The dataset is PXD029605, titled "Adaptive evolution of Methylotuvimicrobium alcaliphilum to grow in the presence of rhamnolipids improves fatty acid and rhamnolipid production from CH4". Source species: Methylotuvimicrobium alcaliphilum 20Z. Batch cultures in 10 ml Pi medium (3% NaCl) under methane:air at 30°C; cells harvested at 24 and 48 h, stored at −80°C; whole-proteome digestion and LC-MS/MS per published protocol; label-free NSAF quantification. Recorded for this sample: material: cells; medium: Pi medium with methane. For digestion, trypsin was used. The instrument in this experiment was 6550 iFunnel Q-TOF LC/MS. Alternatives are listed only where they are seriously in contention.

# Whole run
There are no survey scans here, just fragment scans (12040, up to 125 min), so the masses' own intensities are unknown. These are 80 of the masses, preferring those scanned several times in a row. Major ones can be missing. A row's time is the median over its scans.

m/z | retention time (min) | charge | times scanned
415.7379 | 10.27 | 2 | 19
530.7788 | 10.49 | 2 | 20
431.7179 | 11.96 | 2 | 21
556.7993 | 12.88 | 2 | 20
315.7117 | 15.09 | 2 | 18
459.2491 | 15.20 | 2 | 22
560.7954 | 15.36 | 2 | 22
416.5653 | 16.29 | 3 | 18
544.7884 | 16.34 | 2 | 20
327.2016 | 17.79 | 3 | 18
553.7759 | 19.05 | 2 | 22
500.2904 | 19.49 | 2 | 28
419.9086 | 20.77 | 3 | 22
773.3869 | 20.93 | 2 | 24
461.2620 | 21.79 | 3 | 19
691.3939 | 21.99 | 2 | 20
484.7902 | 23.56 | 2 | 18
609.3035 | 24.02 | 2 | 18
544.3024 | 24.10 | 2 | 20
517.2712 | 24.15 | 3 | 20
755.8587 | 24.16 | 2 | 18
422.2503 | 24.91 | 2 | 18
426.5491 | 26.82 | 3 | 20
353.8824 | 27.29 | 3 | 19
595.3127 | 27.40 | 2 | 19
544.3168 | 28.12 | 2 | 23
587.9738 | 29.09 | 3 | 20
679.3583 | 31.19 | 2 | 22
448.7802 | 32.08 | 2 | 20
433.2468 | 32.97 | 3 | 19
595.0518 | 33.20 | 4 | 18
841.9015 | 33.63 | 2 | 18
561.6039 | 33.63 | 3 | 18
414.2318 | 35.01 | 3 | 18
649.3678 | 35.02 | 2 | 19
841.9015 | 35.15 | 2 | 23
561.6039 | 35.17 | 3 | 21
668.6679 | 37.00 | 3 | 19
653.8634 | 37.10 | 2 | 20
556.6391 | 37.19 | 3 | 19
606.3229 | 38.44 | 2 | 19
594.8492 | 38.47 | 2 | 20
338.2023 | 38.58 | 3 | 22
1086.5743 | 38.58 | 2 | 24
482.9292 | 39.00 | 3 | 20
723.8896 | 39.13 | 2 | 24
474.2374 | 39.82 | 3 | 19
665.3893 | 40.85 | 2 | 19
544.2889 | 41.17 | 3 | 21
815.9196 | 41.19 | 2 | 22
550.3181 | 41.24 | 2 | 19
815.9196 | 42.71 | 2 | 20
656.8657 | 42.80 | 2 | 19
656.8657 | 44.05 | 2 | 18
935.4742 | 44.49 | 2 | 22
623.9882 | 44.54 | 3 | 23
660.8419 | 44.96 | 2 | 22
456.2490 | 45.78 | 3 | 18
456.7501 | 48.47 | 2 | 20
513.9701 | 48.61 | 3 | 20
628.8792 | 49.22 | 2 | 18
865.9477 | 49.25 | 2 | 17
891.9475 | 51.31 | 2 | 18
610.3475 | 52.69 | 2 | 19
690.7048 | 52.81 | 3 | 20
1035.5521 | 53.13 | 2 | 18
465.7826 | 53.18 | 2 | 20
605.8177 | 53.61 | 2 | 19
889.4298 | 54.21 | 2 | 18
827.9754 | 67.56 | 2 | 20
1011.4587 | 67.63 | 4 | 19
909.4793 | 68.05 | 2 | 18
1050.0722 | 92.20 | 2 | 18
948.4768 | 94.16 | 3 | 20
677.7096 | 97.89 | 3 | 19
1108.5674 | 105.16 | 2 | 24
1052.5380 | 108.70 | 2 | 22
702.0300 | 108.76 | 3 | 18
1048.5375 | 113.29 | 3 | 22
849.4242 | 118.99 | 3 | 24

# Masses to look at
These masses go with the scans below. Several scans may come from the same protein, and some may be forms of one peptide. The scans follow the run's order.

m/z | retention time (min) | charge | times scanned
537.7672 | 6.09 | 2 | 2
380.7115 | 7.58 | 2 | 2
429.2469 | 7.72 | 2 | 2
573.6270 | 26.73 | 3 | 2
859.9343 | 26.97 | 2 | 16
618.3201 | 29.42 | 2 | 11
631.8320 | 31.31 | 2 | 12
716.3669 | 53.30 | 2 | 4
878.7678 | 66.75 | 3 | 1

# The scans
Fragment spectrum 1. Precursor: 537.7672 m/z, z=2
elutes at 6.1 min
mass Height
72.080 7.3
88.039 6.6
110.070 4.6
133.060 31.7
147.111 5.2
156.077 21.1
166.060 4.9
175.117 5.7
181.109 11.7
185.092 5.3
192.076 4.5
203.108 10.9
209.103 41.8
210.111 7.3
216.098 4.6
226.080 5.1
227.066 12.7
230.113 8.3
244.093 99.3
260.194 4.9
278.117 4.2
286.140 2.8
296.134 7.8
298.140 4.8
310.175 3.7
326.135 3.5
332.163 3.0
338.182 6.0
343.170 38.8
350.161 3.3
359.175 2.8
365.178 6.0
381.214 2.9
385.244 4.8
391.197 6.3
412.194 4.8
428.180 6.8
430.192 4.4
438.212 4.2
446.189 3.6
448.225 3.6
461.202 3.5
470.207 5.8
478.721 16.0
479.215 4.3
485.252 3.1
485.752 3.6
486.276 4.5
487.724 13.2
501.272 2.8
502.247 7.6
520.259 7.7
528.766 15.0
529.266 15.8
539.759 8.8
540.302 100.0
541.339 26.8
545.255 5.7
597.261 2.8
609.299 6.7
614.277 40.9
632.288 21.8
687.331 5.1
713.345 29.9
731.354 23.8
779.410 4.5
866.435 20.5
Ranked matches: {"AHSAVAAEYR": 0.99}
Fragment matches:
209.103  b2
866.435  y8
529.266  parent-H2O++ isotope
528.766  parent-H2O++
181.109  a2
296.134  b3
502.247  y9++
72.080  imm(V)
609.299  y5
338.182  y2
175.117  y1
110.070  imm(H)
779.410  y7
448.225  b5-H2O

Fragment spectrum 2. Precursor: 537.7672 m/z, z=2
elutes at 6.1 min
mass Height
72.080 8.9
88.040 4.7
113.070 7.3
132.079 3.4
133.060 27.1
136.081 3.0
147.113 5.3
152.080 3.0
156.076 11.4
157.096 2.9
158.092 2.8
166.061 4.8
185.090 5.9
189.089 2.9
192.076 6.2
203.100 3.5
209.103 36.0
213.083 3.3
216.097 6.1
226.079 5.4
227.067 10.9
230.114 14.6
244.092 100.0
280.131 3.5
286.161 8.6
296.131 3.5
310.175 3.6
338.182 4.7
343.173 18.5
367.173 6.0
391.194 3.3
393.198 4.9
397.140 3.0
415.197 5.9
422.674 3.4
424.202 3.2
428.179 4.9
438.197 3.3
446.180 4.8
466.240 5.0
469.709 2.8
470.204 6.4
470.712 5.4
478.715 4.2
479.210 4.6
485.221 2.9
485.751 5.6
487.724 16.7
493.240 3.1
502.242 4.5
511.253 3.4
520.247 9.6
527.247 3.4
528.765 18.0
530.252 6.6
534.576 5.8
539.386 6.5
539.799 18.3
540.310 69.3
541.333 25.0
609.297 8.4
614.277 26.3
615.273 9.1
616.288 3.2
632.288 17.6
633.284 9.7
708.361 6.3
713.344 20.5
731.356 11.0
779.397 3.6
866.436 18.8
Same precursor as scan 1 and at about the same time. Shared peaks include scan 1's b2, b3, y2, y5, y7, y8 and y9++.
Ranked matches: {"AHSAVAAEYR": 0.99}
Fragment matches:
209.103  b2
866.436  y8
528.765  parent-H2O++
520.247  y4-H2O
72.080  imm(V)
609.297  y5
708.361  y6
367.173  b4
466.240  b5
338.182  y2
502.242  y9++
779.397  y7
296.131  b3
493.240  y9-H2O++
158.092  y1-NH3

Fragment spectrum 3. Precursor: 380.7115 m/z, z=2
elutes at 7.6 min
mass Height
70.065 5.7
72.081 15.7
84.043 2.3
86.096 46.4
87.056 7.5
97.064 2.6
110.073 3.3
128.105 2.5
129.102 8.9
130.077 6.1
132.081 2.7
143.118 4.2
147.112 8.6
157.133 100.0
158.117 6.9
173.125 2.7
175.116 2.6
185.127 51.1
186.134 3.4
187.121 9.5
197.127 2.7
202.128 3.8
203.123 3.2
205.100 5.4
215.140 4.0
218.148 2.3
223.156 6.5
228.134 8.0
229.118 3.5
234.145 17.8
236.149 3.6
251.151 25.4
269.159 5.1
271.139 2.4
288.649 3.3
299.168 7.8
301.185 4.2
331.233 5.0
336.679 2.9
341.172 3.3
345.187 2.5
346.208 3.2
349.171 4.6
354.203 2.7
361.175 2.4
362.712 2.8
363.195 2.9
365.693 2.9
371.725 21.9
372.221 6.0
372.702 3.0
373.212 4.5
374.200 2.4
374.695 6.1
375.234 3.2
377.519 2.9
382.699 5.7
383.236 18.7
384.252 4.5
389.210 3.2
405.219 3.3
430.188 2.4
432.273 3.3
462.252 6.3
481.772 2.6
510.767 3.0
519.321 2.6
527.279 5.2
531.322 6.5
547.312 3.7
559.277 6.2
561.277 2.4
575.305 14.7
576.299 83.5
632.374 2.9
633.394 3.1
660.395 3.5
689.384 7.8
Ranked matches: {"ALNLDSK": 0.99}
Fragment matches:
157.133  a2
576.299  y5
185.127  b2
86.096  imm(L/I)
234.145  y2
129.102  y1-H2O
147.112  y1
228.134  int. LN
299.168  b3
689.384  y6
87.056  imm(N)
462.252  y4
559.277  y5-NH3
527.279  b5
349.171  y3
229.118  int. LD
288.649  y5++
336.679  y6-NH3++

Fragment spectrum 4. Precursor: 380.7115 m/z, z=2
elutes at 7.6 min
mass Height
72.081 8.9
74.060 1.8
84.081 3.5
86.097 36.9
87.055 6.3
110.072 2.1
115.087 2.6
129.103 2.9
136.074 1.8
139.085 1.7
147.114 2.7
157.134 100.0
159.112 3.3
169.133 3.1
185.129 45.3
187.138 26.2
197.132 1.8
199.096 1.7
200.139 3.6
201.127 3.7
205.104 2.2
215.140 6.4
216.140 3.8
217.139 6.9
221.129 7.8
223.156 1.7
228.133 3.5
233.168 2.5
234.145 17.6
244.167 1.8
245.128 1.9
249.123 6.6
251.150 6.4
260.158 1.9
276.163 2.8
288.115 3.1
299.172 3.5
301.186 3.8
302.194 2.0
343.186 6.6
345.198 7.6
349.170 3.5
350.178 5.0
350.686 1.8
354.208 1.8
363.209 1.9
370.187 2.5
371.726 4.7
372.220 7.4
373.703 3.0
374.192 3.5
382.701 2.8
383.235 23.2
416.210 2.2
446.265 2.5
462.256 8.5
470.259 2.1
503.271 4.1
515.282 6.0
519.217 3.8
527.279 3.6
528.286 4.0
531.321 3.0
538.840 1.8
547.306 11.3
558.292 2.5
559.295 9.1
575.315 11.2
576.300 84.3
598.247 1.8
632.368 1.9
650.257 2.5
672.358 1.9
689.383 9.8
The same precursor as scan 3 and at about the same time. Recurring here: that scan's b3, b5, y1, y2, y3, y4, y5 and y6.
Ranked matches: {"ALNLDSK": 0.99}
Fragment matches:
157.134  a2
576.300  y5
185.129  b2
86.097  imm(L/I)
234.145  y2
689.383  y6
462.256  y4
345.198  y6++
87.055  imm(N)
200.139  int. LN-CO
527.279  b5
349.170  y3
299.172  b3
228.133  int. LN
84.081  imm(K-NH3)
129.103  y1-H2O
147.114  y1
558.292  y5-H2O
672.358  y6-NH3

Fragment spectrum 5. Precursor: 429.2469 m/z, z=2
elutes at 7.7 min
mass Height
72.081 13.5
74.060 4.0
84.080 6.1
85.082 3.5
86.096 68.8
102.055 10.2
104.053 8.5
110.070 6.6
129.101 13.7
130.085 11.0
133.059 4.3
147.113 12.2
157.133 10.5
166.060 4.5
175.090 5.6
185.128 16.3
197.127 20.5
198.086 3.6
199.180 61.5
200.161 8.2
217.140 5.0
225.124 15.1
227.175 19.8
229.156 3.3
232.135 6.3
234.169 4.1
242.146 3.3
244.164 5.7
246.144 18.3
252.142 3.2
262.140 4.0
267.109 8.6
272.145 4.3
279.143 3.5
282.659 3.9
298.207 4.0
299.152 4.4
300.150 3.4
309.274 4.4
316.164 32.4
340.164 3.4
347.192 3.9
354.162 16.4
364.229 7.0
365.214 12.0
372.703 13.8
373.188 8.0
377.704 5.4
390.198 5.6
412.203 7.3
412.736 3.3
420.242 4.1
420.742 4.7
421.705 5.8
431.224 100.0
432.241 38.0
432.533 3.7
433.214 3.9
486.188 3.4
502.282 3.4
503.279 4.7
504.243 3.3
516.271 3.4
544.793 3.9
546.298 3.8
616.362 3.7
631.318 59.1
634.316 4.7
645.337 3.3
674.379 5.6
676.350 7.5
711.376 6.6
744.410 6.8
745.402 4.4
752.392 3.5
Ranked matches: {"LIHEFAK": 0.95}
Fragment matches:
86.096  imm(L/I)
199.180  a2
631.318  y5
316.164  y5++
227.175  b2
372.703  y6++
129.101  y1-H2O
147.113  y1
365.214  y3
130.085  y1-NH3
102.055  imm(E)
364.229  b3
744.410  y6
711.376  b6
110.070  imm(H)
84.080  imm(K-NH3)
420.742  parent-NH3++
420.242  parent-H2O++
347.192  b6-H2O++

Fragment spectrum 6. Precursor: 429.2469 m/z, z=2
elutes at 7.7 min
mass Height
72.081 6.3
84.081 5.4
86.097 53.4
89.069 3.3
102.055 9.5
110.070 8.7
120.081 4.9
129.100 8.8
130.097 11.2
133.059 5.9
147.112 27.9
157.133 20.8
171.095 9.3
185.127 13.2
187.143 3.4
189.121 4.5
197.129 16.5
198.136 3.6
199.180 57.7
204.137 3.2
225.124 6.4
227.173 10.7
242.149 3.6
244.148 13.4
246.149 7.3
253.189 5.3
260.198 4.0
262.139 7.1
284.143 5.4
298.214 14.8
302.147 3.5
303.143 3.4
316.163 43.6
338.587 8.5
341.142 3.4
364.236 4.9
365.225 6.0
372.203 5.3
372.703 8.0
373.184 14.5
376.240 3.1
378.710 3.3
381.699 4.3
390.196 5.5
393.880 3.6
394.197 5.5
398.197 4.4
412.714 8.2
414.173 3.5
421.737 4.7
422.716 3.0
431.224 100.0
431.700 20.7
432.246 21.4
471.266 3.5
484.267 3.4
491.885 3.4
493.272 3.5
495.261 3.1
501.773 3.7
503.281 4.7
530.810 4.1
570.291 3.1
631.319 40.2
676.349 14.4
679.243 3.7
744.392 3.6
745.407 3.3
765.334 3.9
The same precursor as scan 5 and at about the same time. The peaks in common include scan 5's b2, b3, y1, y5, y5++, y6 and y6++.
Ranked matches: {"LIHEFAK": 0.95}
Fragment matches:
199.180  a2
86.097  imm(L/I)
316.163  y5++
631.319  y5
147.112  y1
227.173  b2
102.055  imm(E)
129.100  y1-H2O
110.070  imm(H)
372.703  y6++
84.081  imm(K-NH3)
120.081  imm(F)
364.236  b3
744.392  y6
414.173  int. HEF
493.272  b4

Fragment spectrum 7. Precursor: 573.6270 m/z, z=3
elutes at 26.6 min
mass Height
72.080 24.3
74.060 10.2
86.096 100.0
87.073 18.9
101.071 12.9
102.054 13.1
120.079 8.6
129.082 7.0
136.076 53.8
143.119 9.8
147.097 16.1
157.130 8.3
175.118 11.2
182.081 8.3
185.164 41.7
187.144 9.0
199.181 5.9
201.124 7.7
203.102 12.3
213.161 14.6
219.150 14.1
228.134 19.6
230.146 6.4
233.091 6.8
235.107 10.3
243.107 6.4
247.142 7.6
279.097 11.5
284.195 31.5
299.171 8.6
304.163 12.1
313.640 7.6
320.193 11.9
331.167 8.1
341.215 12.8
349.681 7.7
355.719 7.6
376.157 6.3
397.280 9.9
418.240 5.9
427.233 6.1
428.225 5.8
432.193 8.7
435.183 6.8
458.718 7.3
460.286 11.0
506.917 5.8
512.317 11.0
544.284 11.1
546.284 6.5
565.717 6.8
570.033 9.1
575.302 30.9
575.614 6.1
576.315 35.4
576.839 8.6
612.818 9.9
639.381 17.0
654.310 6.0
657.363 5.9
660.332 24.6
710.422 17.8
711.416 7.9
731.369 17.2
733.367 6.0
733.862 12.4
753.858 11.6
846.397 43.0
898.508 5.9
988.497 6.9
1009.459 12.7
Ranked matches: {"IVAIGGQAYDANELER": 0.99}
Fragment matches:
86.096  imm(L/I)
136.076  imm(Y)
846.397  y7
185.164  a2
284.195  b3
660.332  y5
72.080  imm(V)
228.134  int. IGG
710.422  b8
731.369  y6
639.381  b7
213.161  b2
102.054  imm(E)
101.071  imm(Q)
341.215  int. VAIG
1009.459  y8
304.163  y2
753.858  y14++
279.097  int. YD
175.118  y1
235.107  int. AY
397.280  b4
299.171  int. AIGG
988.497  b10
546.284  y4
243.107  int. GGQ

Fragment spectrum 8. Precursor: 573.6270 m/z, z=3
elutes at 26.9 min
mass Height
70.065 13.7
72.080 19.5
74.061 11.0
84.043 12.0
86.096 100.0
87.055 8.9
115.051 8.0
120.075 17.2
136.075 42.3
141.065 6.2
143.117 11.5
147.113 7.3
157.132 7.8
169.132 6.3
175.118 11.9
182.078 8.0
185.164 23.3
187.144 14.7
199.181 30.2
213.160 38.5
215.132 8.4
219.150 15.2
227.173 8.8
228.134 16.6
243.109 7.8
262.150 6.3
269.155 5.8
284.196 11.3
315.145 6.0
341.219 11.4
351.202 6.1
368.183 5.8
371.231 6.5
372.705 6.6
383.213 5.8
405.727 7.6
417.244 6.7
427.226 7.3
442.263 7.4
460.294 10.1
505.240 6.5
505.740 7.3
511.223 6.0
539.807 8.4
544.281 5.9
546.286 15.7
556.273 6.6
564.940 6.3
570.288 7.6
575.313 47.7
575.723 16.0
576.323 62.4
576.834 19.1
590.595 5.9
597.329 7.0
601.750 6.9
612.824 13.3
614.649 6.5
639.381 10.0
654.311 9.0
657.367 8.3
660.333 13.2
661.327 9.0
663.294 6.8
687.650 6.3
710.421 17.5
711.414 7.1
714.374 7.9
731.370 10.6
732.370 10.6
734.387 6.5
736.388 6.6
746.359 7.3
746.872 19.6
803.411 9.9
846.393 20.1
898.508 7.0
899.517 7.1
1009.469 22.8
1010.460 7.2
Same precursor as scan 7 and at about the same time. The peaks in common include that scan's b7, b8, y1, y4, y5, y6, y7 and y8.
Ranked matches: {"IVAIGGQAYDANELER": 0.99}
Fragment matches:
86.096  imm(L/I)
136.075  imm(Y)
213.160  b2
185.164  a2
1009.469  y8
846.393  y7
72.080  imm(V)
710.421  b8
228.134  int. IGG
546.286  y4
660.333  y5
84.043  imm(E-H2O)
175.118  y1
341.219  int. VAIG
284.196  b3
731.370  y6
639.381  b7
803.411  y15++
87.055  imm(N)
243.109  int. GGQ
505.740  y8++ isotope
417.244  y3
505.240  y8++

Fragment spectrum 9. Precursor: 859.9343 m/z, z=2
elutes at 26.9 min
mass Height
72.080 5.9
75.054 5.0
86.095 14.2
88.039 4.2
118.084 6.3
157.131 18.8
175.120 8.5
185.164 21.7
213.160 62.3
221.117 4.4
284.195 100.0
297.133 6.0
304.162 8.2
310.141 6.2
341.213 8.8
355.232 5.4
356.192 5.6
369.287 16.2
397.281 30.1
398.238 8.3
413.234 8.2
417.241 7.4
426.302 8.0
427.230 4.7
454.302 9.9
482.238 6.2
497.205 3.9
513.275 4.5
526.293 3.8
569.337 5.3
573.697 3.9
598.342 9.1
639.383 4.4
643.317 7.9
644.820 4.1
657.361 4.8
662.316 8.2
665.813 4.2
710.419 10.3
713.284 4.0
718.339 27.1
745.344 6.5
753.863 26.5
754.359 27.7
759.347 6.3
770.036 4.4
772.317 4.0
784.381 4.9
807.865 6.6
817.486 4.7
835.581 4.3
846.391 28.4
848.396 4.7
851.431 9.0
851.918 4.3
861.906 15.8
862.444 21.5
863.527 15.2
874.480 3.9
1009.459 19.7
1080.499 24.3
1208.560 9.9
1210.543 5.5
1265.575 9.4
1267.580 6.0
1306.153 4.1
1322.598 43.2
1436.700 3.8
Same neutral mass as scan 7, at another charge and at about the same time. The peaks in common include scan 7's b4, b7, b8, y1, y2, y7, y8 and y14++.
Ranked matches: {"IVAIGGQAYDANELER": 0.99}
Fragment matches:
284.195  b3
213.160  b2
1322.598  y12
397.281  b4
846.391  y7
754.359  y14++ isotope
718.339  y13++
753.863  y14++
1080.499  y9
185.164  a2
1009.459  y8
369.287  a4
86.095  imm(L/I)
710.419  b8
454.302  b5
1208.560  y10
1265.575  y11
851.431  parent-NH3++
175.120  y1
304.162  y2
417.241  y3
745.344  y14-NH3++
72.080  imm(V)
356.192  int. IGGQ
639.383  b7
88.039  imm(D)

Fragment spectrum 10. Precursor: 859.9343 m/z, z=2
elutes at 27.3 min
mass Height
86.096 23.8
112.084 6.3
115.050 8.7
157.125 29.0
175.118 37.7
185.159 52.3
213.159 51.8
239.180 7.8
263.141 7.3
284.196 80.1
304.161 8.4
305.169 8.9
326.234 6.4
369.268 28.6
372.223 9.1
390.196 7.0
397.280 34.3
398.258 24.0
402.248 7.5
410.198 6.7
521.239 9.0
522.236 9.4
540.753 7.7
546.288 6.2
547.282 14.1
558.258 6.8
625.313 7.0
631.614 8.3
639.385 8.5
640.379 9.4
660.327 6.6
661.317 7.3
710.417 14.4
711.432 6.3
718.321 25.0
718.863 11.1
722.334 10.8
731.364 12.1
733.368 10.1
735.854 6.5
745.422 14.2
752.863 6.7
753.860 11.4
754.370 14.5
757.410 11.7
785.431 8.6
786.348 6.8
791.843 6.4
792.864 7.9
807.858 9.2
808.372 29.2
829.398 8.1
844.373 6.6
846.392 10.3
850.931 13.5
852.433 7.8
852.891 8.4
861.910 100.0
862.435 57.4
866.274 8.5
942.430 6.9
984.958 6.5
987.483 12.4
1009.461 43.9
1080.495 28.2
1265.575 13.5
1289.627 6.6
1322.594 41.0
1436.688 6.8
Same precursor as scan 9 and at about the same time. Recurring here: scan 9's y1, y2, y7, y8, y9, y11, y12 and y14++.
Ranked matches: {"IVAIGGQAYDANELER": 0.99}
Fragment matches:
284.196  b3
213.159  b2
1009.461  y8
1322.594  y12
175.118  y1
397.280  b4
1080.495  y9
86.096  imm(L/I)
710.417  b8
850.931  parent-H2O++
1265.575  y11
731.364  y6
753.860  y14++
846.392  y7
639.385  b7
304.161  y2
540.753  y9++
660.327  y5
546.288  y4

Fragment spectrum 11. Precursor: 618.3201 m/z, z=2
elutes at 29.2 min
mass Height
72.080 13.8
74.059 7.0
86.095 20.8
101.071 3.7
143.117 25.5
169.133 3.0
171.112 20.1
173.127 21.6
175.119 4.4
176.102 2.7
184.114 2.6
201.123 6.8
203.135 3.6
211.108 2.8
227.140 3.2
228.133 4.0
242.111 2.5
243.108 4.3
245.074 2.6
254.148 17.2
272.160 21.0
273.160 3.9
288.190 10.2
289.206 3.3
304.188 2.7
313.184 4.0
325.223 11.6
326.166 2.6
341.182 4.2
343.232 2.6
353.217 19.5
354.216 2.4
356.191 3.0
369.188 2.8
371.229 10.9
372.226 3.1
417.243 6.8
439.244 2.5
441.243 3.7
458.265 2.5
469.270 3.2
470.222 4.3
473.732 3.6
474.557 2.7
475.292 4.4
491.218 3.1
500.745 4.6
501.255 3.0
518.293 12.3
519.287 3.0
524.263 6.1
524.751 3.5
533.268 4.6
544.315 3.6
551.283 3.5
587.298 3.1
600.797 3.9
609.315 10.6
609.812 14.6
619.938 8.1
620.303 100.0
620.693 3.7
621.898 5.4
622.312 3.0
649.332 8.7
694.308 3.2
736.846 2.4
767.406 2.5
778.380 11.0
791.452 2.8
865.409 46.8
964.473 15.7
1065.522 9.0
Ranked matches: {"GLTVSEMTELR": 0.90}
Fragment matches:
865.409  y7
143.117  a2
173.127  int. TV-CO
272.160  b3
86.095  imm(L/I)
171.112  b2
353.217  b4-H2O
254.148  b3-H2O
964.473  y8
609.812  parent-NH3++
72.080  imm(V)
518.293  y4
778.380  y6
371.229  b4
609.315  parent-H2O++
1065.522  y9
649.332  y5
74.059  imm(T)
201.123  int. TV
417.243  y3
524.263  y9-H2O++
533.268  y9++
175.119  y1
473.732  y8-H2O++
524.751  y9-NH3++
587.298  b6
343.232  a4
458.265  b5

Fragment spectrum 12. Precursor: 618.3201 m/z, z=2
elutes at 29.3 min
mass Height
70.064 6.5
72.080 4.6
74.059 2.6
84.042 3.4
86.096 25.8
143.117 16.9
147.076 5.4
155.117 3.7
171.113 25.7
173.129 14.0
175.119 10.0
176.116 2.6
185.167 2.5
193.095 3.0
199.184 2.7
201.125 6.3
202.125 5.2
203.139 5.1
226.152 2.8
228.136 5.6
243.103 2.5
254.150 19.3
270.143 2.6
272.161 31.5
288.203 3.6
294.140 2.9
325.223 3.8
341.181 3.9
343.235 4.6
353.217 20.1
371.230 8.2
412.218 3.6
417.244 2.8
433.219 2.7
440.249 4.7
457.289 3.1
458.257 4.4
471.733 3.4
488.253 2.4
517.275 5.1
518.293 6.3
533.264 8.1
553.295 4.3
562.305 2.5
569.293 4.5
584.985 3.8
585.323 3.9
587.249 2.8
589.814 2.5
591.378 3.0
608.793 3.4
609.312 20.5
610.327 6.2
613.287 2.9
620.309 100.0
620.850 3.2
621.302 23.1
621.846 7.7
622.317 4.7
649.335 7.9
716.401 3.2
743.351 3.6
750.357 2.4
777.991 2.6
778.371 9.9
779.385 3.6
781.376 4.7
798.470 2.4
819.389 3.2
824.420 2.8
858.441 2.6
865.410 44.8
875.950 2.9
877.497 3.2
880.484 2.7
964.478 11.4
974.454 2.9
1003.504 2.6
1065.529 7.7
The same precursor as scan 11 and at about the same time. The peaks in common include that scan's y3, y4, y5, y6, y7, y8, y9 and y9++.
Ranked matches: {"GLTVSEMTELR": 0.90}
Fragment matches:
865.410  y7
272.161  b3
86.096  imm(L/I)
171.113  b2
609.312  parent-H2O++
353.217  b4-H2O
254.150  b3-H2O
143.117  a2
173.129  int. TV-CO
964.478  y8
175.119  y1
778.371  y6
371.230  b4
533.264  y9++
649.335  y5
1065.529  y9
518.293  y4
201.125  int. TV
440.249  b5-H2O
343.235  a4
72.080  imm(V)
569.293  b6-H2O
458.257  b5
288.203  y2
819.389  b8
417.244  y3
74.059  imm(T)
589.814  y10++

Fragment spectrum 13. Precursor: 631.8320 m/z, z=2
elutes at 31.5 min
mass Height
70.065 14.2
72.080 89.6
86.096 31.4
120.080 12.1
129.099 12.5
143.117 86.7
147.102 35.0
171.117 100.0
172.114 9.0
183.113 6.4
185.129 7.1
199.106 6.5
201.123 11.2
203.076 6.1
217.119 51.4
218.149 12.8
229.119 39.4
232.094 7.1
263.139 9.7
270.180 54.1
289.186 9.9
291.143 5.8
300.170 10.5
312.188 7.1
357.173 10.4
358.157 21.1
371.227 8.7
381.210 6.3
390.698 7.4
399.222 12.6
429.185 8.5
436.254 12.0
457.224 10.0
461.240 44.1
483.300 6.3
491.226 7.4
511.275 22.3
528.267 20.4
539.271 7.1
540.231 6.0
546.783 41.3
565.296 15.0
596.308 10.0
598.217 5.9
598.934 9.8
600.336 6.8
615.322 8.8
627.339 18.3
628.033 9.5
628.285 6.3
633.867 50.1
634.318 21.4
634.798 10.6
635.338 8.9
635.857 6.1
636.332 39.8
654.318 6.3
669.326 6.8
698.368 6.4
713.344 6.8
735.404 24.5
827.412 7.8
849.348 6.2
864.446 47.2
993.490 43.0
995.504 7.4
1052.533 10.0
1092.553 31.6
Ranked matches: {"AVVEEVAEFAAK": 0.99}
Fragment matches:
72.080  imm(V)
143.117  a2
270.180  b3
864.446  y8
993.490  y9
546.783  y10++
636.332  y6
229.119  int. VE
1092.553  y10
735.404  y7
358.157  int. VEE
528.267  b5
627.339  b6
565.296  y5
218.149  y2
399.222  b4
120.080  imm(F)
436.254  y4
201.123  y2-NH3
596.308  y11++
457.224  int. VVEE
289.186  y3
371.227  a4
827.412  b8
698.368  b7
381.210  b4-H2O

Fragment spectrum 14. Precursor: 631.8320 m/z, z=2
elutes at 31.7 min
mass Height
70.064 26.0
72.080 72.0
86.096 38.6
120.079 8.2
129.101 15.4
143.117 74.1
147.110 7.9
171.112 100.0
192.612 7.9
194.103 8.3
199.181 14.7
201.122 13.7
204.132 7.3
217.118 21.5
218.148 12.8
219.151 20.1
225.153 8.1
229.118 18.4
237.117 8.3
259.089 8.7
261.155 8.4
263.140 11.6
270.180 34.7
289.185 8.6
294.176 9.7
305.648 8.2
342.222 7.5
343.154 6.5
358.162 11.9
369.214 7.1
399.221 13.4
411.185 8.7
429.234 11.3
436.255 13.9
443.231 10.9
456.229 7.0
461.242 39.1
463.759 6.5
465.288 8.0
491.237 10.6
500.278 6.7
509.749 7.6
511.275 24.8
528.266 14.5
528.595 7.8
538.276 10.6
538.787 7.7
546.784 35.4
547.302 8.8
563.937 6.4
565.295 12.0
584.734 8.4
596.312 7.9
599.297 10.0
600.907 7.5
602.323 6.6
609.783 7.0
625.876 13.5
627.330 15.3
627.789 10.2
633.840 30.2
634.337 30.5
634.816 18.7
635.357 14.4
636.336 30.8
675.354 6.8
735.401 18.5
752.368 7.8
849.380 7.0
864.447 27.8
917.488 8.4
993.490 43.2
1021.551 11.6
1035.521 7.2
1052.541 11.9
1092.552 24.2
The same precursor as scan 13 and at about the same time. Recurring here: scan 13's y5, y6, y7, y8, y9, y10, y10++ and y11++.
Ranked matches: {"AVVEEVAEFAAK": 0.99}
Fragment matches:
171.112  b2
143.117  a2
72.080  imm(V)
993.490  y9
546.784  y10++
270.180  b3
636.336  y6
864.447  y8
1092.552  y10
735.401  y7
229.118  int. VE
129.101  y1-H2O
627.330  b6
528.266  b5
436.255  y4
201.122  y2-NH3
399.221  b4
218.148  y2
565.295  y5
358.162  int. VEE
538.276  y10-NH3++
259.089  int. EE
289.185  y3
120.079  imm(F)
147.110  y1
596.312  y11++

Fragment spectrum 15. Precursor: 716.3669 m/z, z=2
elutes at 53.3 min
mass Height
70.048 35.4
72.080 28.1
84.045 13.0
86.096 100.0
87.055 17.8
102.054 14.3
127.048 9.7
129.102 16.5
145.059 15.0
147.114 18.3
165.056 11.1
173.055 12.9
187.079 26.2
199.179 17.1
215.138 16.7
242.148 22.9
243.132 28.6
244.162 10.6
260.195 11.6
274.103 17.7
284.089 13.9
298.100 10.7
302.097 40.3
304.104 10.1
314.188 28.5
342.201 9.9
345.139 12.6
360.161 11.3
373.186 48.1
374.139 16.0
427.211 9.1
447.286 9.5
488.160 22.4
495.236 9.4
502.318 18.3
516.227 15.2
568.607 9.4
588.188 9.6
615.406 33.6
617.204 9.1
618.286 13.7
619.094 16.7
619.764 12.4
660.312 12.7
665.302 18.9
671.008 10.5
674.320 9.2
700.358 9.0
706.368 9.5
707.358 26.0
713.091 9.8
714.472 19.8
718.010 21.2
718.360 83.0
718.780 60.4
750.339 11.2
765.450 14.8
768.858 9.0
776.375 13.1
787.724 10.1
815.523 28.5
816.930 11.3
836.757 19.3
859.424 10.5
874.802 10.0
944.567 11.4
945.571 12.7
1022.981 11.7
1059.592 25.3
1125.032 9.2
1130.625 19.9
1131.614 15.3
Ranked matches: unknown

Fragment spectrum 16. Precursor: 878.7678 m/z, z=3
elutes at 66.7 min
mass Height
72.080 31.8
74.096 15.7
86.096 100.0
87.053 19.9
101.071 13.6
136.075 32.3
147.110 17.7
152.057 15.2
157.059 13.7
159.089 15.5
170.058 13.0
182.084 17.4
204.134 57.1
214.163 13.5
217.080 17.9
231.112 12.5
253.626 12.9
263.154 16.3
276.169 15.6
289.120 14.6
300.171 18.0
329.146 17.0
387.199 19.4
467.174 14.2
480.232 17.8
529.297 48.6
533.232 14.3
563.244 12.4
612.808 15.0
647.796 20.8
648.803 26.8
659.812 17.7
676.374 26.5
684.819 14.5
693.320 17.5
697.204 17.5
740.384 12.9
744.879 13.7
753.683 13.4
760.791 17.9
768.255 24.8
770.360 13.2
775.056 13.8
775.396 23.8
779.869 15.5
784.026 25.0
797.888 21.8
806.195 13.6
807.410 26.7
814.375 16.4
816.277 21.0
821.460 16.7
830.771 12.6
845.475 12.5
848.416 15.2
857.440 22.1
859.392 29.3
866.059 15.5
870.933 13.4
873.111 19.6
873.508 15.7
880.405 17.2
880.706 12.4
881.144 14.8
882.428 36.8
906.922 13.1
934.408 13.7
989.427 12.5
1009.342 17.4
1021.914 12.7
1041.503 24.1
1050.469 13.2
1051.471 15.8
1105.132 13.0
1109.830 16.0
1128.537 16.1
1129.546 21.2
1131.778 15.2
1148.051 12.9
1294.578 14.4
Ranked matches: {"SEIGHLALNDEDVLSYAMFPEVGK": 0.90}
Fragment matches:
86.096  imm(L/I)
204.134  y2
529.297  y5
136.075  imm(Y)
72.080  imm(V)
807.410  y7
676.374  y6
1041.503  y9
1129.546  y10 isotope
647.796  b12++
217.080  b2
821.460  b8
1128.537  y10
612.808  y11-NH3++
1294.578  b12
744.879  b14-H2O++
253.626  b5-H2O++

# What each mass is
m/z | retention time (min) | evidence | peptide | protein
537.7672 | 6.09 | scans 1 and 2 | AHSAVAAEYR | rplJ
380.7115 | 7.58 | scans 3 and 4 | ALNLDSK | rplJ
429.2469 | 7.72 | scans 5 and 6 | LIHEFAK | rplJ
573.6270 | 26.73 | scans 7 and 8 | IVAIGGQAYDANELER | rplJ
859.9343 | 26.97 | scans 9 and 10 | IVAIGGQAYDANELER | rplJ
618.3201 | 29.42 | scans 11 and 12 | GLTVSEMTELR | rplJ
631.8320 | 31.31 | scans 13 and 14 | AVVEEVAEFAAK | rplJ
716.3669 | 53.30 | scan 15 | unlabelled | -
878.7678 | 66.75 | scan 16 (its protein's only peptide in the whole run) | SEIGHLALNDEDVLSYAMFPEVGK | oadA (rests on one peptide)

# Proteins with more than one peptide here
- Scans 1, 2, 3, 4, 5, 6, 7, 8, 9, 10, 11, 12, 13 and 14: 6 peptides of Large ribosomal subunit protein uL10 (rplJ, G4STN0). These scans cover residues 2-8, 10-42, 95-101 and 110-125 of its 164 residues.